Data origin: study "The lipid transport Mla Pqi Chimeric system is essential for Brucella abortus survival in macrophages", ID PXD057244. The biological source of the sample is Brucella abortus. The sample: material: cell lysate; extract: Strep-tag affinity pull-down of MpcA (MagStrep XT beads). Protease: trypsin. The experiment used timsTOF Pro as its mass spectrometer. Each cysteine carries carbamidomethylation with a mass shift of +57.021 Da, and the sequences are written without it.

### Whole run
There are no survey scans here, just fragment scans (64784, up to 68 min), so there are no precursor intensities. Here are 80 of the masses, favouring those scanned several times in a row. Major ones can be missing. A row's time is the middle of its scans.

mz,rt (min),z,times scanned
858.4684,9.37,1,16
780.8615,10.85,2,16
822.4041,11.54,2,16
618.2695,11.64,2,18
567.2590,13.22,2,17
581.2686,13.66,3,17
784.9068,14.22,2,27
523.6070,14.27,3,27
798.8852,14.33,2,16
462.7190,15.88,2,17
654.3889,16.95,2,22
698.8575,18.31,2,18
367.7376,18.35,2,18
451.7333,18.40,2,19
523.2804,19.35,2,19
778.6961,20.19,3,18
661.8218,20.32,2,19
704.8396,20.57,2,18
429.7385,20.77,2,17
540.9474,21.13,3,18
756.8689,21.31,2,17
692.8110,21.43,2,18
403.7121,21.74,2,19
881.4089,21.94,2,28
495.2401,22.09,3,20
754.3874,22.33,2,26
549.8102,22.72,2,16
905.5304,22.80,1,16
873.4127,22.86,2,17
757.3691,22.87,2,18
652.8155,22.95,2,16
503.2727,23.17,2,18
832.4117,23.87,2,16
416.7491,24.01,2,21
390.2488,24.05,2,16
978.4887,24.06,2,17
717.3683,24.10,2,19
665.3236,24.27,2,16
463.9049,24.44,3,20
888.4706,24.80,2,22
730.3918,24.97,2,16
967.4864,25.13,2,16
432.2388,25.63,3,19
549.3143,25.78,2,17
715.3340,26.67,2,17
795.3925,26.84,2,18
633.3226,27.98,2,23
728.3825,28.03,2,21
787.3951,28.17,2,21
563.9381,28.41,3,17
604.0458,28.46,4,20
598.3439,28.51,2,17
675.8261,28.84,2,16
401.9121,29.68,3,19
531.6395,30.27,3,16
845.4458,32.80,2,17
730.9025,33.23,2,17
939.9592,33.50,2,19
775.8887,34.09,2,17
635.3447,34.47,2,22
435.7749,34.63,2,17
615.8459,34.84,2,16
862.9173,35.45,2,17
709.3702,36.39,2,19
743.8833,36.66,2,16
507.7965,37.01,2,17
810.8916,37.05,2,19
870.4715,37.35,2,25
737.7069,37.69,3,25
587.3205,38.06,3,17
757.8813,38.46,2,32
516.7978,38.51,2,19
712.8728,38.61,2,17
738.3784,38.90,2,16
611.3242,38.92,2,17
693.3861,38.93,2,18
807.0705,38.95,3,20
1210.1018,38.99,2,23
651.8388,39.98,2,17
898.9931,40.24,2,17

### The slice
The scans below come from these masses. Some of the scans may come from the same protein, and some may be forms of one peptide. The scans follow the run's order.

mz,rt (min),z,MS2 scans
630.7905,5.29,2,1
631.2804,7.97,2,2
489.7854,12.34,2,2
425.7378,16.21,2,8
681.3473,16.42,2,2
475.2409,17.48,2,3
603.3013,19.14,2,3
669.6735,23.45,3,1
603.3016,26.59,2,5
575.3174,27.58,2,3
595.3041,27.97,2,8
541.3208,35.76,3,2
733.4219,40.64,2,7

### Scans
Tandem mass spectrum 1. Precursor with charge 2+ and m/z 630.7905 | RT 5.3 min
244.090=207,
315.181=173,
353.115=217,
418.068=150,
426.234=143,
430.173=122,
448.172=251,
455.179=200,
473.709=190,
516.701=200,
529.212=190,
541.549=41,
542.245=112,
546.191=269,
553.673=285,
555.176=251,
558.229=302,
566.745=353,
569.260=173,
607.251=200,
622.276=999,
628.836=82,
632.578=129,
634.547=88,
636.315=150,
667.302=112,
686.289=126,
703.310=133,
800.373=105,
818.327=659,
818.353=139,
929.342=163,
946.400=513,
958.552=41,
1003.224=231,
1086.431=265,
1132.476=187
Best match: KWQDQNGNDR [99%]
Assigned peaks: [(703.310, "y6"), (818.327, "y7"), (946.400, "y8"), (473.709, "y8^2"), (1132.476, "y9"), (566.745, "y9^2"), (315.181, "b2"), (800.373, "b6"), (558.229, "y5-NH3"), (686.289, "y6-NH3"), (622.276, "parent-NH3^2"), (430.173, "internal WQD")]

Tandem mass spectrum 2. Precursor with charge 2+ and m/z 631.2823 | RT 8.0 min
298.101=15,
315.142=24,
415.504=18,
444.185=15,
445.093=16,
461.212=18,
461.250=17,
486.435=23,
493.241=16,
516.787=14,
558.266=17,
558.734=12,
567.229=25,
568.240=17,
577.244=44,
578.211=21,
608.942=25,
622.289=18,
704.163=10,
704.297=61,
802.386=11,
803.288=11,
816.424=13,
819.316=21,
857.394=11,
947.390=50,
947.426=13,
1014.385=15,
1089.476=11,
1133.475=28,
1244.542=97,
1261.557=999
Compared with scan 1, the neutral mass is about 0.98 Da heavier. Shifted by that mass, divided by the ion's charge: scan 1's y6 to 704.297, y7 to 819.316, y8 to 947.390, y9 to 1133.475, y9^2 to 567.229.
Best match: KWQDQN[Deamidated]GNDR [80%]; alternatively KWQDQ[Deamidated]NGNDR [5%]
Assigned peaks (best match): [(461.212, "y4"), (704.297, "y6"), (819.316, "y7"), (947.390, "y8"), (1133.475, "y9"), (567.229, "y9^2"), (558.266, "b4"), (444.185, "y4-NH3"), (1261.557, "parent")]

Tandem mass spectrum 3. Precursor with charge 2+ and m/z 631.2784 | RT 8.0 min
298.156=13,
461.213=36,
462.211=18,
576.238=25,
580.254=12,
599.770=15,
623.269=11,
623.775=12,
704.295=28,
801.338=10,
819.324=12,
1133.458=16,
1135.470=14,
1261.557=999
Best match: KWQDQN[Deamidated]GNDR [90%]
Assigned peaks: [(461.213, "y4"), (576.238, "y5"), (704.295, "y6"), (819.324, "y7"), (1133.458, "y9"), (298.156, "b2-NH3"), (1261.557, "parent")]

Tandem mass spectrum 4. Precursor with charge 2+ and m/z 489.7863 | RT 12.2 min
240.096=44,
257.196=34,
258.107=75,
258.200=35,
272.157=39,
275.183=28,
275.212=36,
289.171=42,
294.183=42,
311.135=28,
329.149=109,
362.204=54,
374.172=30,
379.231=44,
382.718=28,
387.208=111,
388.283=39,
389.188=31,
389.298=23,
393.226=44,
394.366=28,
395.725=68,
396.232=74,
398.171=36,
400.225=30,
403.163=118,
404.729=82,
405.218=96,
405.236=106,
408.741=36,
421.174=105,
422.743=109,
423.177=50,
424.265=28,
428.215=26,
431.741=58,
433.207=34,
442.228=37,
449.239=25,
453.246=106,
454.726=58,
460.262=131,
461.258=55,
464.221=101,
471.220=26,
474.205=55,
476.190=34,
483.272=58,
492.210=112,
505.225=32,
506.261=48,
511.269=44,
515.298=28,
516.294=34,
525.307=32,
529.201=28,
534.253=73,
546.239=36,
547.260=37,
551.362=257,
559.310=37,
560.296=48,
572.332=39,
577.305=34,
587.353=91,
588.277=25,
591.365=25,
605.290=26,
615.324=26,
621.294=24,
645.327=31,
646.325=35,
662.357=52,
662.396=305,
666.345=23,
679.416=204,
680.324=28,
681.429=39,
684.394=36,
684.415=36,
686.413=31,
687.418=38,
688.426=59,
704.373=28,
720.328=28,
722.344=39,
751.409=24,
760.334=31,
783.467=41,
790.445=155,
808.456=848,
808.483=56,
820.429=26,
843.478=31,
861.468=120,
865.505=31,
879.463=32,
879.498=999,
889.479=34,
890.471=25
Best match: VAEQYLKK [99%]
Assigned peaks: [(275.212, "y2"), (551.362, "y4"), (679.416, "y5"), (808.456, "y6"), (404.729, "y6^2"), (879.498, "y7"), (428.215, "b4"), (704.373, "b6"), (257.196, "y2-H2O"), (662.396, "y5-NH3"), (790.445, "y6-H2O"), (395.725, "y6-H2O^2"), (861.468, "y7-H2O"), (431.741, "y7-NH3^2"), (272.157, "a3"), (240.096, "internal EQ-H2O"), (258.107, "internal EQ"), (311.135, "internal AEQ-H2O"), (329.149, "internal AEQ"), (403.163, "internal EQY-H2O"), (405.218, "internal QYL"), (421.174, "internal EQY"), (492.210, "internal AEQY")]

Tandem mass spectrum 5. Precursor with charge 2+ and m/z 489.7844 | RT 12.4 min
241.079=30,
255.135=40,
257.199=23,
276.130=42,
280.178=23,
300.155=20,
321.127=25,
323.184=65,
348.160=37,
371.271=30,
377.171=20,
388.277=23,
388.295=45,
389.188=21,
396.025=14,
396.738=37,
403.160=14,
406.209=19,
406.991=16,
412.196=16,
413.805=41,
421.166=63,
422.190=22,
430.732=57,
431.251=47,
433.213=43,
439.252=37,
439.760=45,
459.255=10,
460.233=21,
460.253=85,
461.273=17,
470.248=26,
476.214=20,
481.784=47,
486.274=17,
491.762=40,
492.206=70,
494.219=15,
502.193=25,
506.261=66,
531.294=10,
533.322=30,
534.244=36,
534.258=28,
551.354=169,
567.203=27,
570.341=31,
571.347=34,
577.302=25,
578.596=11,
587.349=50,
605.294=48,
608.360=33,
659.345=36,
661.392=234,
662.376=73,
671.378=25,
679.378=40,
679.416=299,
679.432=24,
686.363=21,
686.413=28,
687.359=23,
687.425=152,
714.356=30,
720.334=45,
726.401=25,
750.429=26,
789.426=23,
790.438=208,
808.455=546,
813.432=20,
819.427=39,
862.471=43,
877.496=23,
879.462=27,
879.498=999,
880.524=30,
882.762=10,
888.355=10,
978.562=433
The same precursor as scan 4 and at about the same time. Shared peaks include scan 4's y4, y5, y6 and y7.
Best match: VAEQYLKK [99%]
Assigned peaks: [(388.295, "y3"), (551.354, "y4"), (679.416, "y5"), (808.455, "y6"), (879.498, "y7"), (300.155, "b3"), (257.199, "y2-H2O"), (371.271, "y3-NH3"), (662.376, "y5-NH3"), (790.438, "y6-H2O"), (862.471, "y7-NH3"), (431.251, "y7-H2O^2"), (686.363, "b6-H2O"), (978.562, "parent"), (492.206, "internal AEQY"), (534.258, "internal EQYL")]

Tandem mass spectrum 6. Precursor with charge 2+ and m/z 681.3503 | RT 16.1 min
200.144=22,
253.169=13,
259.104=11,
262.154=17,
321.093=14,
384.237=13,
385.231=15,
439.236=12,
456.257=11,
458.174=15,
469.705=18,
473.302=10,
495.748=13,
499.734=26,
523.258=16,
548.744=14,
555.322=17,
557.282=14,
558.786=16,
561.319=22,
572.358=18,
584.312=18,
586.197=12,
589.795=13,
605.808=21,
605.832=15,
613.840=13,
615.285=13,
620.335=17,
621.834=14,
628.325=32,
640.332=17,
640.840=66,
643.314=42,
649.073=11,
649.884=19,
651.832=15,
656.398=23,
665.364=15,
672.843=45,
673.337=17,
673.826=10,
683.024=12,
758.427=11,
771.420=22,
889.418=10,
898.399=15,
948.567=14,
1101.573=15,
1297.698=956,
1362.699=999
Best match: RLNSGDM[Oxidation]VANLR [90%]
Assigned peaks: [(572.358, "y5"), (384.237, "b3"), (643.314, "b6"), (889.418, "b8"), (456.257, "y4-NH3"), (555.322, "y5-NH3"), (253.169, "b2-NH3"), (672.843, "parent-NH3^2")]

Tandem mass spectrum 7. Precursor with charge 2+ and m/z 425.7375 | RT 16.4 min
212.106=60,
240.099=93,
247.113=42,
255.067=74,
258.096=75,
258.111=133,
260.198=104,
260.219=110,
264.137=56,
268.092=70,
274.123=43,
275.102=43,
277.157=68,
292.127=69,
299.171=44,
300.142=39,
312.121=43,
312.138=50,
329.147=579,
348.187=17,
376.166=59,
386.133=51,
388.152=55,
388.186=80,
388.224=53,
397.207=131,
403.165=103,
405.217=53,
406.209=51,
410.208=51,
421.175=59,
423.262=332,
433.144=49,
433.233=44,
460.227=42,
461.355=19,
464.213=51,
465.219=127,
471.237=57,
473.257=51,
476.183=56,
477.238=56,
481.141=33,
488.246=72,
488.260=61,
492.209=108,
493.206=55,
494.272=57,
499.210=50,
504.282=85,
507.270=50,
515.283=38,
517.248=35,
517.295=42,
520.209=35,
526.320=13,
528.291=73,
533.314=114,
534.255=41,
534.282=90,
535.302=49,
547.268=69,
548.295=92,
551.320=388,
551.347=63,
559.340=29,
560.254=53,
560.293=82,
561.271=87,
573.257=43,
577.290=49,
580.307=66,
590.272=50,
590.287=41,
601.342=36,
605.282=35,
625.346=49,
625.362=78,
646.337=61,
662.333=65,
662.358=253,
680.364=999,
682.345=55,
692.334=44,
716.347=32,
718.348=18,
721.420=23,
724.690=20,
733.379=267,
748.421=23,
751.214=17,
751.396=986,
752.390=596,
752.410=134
Compared with scan 5, the neutral mass is about 128.09 Da lighter. Moved by the same mass: scan 5's y3 to 260.198 (y2 here), y4 to 423.262 (y3 here), y5 to 551.320 (y4 here), y6 to 680.364 (y5 here), y7 to 751.396 (y6 here).
Best match: VAEQYLK [98%]
Assigned peaks: [(260.198, "y2"), (423.262, "y3"), (551.320, "y4"), (680.364, "y5"), (751.396, "y6"), (533.314, "y4-H2O"), (662.358, "y5-H2O"), (410.208, "b4-H2O"), (329.147, "internal AEQ"), (403.165, "internal EQY-H2O"), (405.217, "internal QYL"), (421.175, "internal EQY"), (492.209, "internal AEQY"), (534.255, "internal EQYL")]

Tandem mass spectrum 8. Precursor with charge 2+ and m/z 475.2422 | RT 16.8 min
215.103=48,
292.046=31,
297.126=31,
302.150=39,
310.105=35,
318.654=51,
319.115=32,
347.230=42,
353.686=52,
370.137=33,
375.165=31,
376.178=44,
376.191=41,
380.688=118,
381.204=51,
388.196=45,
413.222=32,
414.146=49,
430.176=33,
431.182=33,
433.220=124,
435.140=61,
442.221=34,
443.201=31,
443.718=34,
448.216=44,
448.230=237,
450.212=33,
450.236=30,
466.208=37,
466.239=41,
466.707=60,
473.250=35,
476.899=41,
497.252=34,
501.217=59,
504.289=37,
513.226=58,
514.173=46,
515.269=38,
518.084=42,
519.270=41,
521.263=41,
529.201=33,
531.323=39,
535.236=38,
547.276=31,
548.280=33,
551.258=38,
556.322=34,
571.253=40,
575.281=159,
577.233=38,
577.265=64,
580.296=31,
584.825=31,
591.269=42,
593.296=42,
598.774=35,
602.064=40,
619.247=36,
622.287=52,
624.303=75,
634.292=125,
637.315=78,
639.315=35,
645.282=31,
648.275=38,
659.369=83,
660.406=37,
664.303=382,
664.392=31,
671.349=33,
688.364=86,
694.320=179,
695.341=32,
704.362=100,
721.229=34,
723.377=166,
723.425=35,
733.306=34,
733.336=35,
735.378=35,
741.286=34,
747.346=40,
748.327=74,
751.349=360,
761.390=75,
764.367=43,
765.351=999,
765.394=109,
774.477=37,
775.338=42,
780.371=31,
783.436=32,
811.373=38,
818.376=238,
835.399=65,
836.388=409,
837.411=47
Best match: IATSESWR [99%]
Assigned peaks: [(448.230, "y3"), (664.303, "y5"), (765.351, "y6"), (836.388, "y7"), (747.346, "y6-H2O"), (748.327, "y6-NH3"), (818.376, "y7-H2O"), (466.239, "parent-H2O^2")]

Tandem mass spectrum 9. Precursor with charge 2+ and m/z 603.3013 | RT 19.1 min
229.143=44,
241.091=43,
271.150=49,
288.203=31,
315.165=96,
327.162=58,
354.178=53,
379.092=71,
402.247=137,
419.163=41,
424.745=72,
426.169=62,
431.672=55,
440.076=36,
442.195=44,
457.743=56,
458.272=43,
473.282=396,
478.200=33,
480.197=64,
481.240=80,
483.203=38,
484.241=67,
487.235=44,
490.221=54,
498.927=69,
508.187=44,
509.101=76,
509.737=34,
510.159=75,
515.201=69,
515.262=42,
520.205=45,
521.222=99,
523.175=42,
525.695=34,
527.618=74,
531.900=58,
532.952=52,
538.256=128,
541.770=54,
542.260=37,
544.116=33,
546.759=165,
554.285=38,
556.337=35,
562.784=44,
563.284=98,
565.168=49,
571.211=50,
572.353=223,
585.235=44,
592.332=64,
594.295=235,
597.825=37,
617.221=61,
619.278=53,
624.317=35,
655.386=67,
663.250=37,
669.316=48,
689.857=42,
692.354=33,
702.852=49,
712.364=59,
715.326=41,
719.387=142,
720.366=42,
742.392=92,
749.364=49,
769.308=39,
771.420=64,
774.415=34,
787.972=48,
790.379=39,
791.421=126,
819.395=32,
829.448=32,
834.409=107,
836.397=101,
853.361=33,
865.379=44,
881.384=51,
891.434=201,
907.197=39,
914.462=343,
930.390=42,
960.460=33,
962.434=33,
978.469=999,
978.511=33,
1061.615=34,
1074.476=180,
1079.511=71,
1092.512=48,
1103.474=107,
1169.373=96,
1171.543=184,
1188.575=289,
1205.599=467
Best match: LNSGDM[Oxidation]VANLR [99%]
Assigned peaks: [(288.203, "y2"), (402.247, "y3"), (473.282, "y4"), (572.353, "y5"), (719.387, "y6"), (834.409, "y7"), (891.434, "y8"), (978.469, "y9"), (1092.512, "y10"), (546.759, "y10^2"), (315.165, "b3"), (655.386, "y6-CH4SO"), (960.460, "y9-H2O"), (354.178, "b4-H2O"), (617.221, "b6-NH3"), (669.316, "b7-CH4SO"), (594.295, "parent-H2O^2"), (1205.599, "parent")]

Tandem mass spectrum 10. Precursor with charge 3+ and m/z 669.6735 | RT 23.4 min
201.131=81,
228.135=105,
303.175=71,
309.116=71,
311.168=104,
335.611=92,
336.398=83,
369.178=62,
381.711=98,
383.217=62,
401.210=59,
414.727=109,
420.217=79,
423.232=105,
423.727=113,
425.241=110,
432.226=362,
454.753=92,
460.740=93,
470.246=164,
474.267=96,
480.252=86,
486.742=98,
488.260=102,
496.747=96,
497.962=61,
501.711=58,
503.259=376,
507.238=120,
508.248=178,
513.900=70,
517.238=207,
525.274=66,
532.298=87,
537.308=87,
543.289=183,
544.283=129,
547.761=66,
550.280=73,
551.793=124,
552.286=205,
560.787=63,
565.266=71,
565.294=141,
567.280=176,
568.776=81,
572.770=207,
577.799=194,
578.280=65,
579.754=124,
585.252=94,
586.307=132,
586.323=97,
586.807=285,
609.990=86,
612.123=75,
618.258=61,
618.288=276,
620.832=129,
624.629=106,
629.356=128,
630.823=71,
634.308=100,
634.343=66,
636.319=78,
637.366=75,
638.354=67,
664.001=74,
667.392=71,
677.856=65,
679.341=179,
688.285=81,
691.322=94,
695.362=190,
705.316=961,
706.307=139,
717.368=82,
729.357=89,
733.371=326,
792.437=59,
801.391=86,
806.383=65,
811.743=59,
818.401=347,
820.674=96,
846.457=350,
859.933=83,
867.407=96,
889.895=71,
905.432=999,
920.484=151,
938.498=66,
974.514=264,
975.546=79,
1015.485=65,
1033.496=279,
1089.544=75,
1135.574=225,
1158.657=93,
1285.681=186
Best match: none found

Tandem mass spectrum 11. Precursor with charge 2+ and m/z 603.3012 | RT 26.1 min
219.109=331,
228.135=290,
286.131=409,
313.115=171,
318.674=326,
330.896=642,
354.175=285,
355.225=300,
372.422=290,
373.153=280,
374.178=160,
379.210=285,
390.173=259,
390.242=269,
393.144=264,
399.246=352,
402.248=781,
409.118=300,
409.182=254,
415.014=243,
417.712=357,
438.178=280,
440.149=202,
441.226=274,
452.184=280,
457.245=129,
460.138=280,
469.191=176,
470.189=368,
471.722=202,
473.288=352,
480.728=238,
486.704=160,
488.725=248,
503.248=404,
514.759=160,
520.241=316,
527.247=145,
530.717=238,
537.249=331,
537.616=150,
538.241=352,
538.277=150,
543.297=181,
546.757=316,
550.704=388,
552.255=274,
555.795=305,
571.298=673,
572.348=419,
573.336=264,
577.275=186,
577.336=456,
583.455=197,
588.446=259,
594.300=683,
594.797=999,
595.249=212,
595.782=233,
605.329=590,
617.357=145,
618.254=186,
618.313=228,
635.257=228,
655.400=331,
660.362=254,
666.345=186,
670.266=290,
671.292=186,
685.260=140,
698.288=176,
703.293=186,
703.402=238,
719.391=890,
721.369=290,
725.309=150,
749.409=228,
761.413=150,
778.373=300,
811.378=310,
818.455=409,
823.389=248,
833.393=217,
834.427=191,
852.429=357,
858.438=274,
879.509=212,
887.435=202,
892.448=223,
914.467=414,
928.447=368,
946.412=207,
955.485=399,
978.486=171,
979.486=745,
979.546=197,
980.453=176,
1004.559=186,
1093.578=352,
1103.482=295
Same precursor as scan 9, but 7 min later. Shared peaks include that scan's y3, y4, y5, y6, y7, y9 and y10^2.
Best match: LNSGDM[Oxidation]VANLR [99%]
Assigned peaks: [(402.248, "y3"), (473.288, "y4"), (572.348, "y5"), (719.391, "y6"), (834.427, "y7"), (417.712, "y7^2"), (978.486, "y9"), (546.757, "y10^2"), (228.135, "b2"), (480.728, "y9-H2O^2"), (514.759, "y10-CH4SO^2"), (538.241, "y10-NH3^2"), (354.175, "b4-H2O"), (470.189, "b5-NH3"), (594.300, "parent-H2O^2"), (594.797, "parent-NH3^2")]

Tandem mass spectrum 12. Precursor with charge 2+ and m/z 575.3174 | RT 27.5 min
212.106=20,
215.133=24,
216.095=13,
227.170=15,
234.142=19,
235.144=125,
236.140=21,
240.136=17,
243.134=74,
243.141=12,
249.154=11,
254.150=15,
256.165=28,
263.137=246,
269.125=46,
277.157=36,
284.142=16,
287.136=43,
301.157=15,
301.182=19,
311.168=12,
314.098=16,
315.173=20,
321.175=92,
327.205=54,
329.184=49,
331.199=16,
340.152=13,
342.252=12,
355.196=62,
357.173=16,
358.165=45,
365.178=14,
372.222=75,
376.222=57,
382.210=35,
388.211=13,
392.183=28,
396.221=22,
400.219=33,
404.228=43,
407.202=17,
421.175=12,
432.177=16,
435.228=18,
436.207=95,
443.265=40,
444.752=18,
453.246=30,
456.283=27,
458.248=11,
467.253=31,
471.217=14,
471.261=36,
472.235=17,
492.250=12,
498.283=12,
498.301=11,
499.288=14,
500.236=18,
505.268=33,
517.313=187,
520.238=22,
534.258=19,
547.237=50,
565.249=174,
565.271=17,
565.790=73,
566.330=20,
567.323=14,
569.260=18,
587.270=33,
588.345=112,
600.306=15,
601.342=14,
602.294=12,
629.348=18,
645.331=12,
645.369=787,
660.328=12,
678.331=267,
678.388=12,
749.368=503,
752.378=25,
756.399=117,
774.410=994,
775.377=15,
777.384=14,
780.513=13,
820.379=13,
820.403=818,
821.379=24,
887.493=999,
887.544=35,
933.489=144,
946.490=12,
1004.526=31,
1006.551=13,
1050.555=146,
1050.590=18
Best match: VYIEGALQTR [99%]
Assigned peaks: [(404.228, "y3"), (517.313, "y4"), (588.345, "y5"), (645.369, "y6"), (774.410, "y7"), (887.493, "y8"), (1050.555, "y9"), (263.137, "b2"), (376.222, "b3"), (505.268, "b4"), (756.399, "y7-H2O"), (235.144, "a2"), (243.134, "internal IE")]

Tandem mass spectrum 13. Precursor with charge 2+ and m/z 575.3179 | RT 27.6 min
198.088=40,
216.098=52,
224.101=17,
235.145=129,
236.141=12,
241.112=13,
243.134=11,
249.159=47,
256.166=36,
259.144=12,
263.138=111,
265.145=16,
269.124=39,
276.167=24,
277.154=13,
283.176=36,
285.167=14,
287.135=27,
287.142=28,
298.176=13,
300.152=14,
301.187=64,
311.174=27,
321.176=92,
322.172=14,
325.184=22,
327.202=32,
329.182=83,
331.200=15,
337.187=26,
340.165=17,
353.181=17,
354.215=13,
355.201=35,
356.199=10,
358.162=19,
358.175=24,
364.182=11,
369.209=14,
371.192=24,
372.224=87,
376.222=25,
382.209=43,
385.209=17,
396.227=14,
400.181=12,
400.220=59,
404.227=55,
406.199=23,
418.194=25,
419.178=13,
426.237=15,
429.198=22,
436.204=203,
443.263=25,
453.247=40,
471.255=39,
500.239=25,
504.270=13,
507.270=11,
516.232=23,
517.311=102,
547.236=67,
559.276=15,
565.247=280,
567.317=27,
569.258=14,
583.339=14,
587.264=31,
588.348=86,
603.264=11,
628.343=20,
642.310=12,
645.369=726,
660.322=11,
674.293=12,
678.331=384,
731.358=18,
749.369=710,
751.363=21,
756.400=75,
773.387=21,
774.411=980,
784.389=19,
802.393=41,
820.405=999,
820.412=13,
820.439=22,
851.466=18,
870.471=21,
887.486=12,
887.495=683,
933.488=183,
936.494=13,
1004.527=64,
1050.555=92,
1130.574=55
Same precursor as scan 12 and at about the same time. Recurring here: that scan's b3, y3, y4, y5, y6, y7, y8 and y9.
Best match: VYIEGALQTR [99%]
Assigned peaks: [(276.167, "y2"), (404.227, "y3"), (517.311, "y4"), (588.348, "y5"), (645.369, "y6"), (774.411, "y7"), (887.495, "y8"), (1050.555, "y9"), (263.138, "b2"), (376.222, "b3"), (259.144, "y2-NH3"), (628.343, "y6-NH3"), (756.400, "y7-H2O"), (870.471, "y8-NH3"), (235.145, "a2"), (371.192, "internal IEGA"), (406.199, "internal YIE")]

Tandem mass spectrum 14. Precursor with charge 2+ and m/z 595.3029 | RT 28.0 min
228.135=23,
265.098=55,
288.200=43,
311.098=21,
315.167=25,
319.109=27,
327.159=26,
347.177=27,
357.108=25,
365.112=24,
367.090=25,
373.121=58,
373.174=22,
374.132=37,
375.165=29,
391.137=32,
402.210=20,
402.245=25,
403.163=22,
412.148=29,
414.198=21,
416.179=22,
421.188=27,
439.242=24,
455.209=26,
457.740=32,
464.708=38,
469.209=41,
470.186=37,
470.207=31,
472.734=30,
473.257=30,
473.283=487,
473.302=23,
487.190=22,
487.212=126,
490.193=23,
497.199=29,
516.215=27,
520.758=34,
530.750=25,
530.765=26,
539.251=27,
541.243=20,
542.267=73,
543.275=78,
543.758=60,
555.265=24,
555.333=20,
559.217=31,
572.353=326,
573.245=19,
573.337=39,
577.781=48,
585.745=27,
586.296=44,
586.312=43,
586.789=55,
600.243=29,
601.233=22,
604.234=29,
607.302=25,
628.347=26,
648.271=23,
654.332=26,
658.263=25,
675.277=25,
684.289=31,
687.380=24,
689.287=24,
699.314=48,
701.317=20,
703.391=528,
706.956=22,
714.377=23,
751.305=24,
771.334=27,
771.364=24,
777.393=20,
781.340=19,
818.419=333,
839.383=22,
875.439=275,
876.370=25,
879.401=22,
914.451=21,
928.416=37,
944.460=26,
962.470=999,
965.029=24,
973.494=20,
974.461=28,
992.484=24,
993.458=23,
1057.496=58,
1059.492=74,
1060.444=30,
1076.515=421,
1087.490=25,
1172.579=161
Relative to scan 11, the neutral mass is about 16.00 Da lighter. The peaks in common include that scan's b2, y3, y4 and y5. Shifted by that mass: that scan's y6 to 703.391, y7 to 818.419, y9 to 962.470.
Best match: LNSGDMVANLR [99%]
Assigned peaks: [(288.200, "y2"), (402.245, "y3"), (473.283, "y4"), (572.353, "y5"), (703.391, "y6"), (818.419, "y7"), (875.439, "y8"), (962.470, "y9"), (1076.515, "y10"), (228.135, "b2"), (315.167, "b3"), (487.212, "b5"), (944.460, "y9-H2O"), (472.734, "y9-H2O^2"), (1059.492, "y10-NH3"), (470.186, "b5-NH3"), (600.243, "b6-H2O"), (601.233, "b6-NH3"), (699.314, "b7-H2O"), (771.334, "b8-NH3"), (586.296, "parent-H2O^2"), (586.789, "parent-NH3^2"), (374.132, "internal NSGD"), (403.163, "internal GDMV")]

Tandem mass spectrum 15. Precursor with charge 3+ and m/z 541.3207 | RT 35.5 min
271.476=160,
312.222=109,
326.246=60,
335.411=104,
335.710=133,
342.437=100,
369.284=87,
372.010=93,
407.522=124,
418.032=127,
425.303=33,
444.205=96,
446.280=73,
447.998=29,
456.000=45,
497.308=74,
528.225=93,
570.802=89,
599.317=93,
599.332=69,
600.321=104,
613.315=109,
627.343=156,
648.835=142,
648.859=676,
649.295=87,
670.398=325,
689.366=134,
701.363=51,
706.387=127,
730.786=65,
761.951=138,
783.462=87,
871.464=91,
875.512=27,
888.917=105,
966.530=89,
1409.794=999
Best match: VILVGNLGADPEIRR [90%]
Assigned peaks: [(670.398, "y5"), (335.710, "y5^2"), (570.802, "y10^2"), (599.317, "y11^2"), (648.859, "y12^2"), (1409.794, "y13"), (761.951, "y14^2"), (326.246, "b3")]

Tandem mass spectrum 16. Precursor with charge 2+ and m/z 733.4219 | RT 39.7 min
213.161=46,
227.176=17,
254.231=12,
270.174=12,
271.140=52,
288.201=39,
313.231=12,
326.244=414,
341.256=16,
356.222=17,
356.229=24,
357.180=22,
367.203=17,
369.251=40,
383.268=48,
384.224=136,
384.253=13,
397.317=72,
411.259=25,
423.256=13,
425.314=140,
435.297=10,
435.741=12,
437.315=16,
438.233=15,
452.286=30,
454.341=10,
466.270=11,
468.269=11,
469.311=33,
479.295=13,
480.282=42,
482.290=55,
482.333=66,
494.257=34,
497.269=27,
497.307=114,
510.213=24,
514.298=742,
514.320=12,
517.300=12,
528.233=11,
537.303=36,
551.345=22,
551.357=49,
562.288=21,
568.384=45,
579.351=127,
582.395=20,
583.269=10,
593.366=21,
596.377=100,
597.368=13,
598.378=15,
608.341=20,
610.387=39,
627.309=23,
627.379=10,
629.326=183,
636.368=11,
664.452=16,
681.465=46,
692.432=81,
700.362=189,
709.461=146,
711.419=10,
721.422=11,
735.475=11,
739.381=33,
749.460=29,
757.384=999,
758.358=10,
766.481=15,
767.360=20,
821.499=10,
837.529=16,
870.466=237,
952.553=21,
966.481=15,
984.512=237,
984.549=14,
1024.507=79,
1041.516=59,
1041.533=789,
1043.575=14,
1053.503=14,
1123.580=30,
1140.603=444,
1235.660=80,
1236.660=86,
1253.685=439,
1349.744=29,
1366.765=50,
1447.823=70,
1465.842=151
Compared with scan 15, the neutral mass is about 156.11 Da lighter. The peaks in common include scan 15's b3. Moved by the same mass: that scan's y5 to 514.298 (y4 here), y13 to 1253.685 (y12 here).
Best match: VILVGNLGADPEIR [99%]
Assigned peaks: [(288.201, "y2"), (514.298, "y4"), (629.326, "y5"), (700.362, "y6"), (757.384, "y7"), (870.466, "y8"), (435.741, "y8^2"), (984.512, "y9"), (1041.533, "y10"), (1140.603, "y11"), (1253.685, "y12"), (1366.765, "y13"), (213.161, "b2"), (326.244, "b3"), (425.314, "b4"), (482.333, "b5"), (596.377, "b6"), (709.461, "b7"), (766.481, "b8"), (952.553, "b10"), (497.269, "y4-NH3"), (739.381, "y7-H2O"), (1024.507, "y10-NH3"), (1123.580, "y11-NH3"), (562.288, "y11-NH3^2"), (1236.660, "y12-NH3"), (1349.744, "y13-NH3"), (579.351, "b6-NH3"), (692.432, "b7-NH3"), (749.460, "b8-NH3"), (397.317, "a4"), (454.341, "a5"), (568.384, "a6"), (681.465, "a7"), (1465.842, "parent"), (227.176, "internal IL"), (271.140, "internal VGN"), (357.180, "internal LGAD"), (383.268, "internal ILVG"), (384.224, "internal LVGN")]

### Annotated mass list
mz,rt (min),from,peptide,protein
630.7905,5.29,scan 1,KWQDQNGNDR,ssb
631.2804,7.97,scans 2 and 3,KWQDQN[Deamidated]GNDR,ssb
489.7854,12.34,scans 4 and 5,VAEQYLKK,ssb
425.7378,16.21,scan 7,VAEQYLK,ssb
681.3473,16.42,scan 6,RLNSGDM[Oxidation]VANLR,ssb
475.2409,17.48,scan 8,IATSESWR,ssb
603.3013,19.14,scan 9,LNSGDM[Oxidation]VANLR,ssb
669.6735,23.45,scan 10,unknown,-
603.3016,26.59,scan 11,LNSGDM[Oxidation]VANLR,ssb
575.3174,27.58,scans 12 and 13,VYIEGALQTR,ssb
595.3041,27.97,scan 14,LNSGDMVANLR,ssb
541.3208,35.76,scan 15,VILVGNLGADPEIRR,ssb
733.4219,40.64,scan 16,VILVGNLGADPEIR,ssb

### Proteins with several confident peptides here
- Scans 1, 2, 3, 4, 5, 6, 7, 8, 9, 11, 12, 13, 14, 15 and 16: 9 peptides of Single-stranded DNA-binding protein (ssb, P0C118). These scans cover residues 8-41, 67-74 and 78-97 of its 168 residues.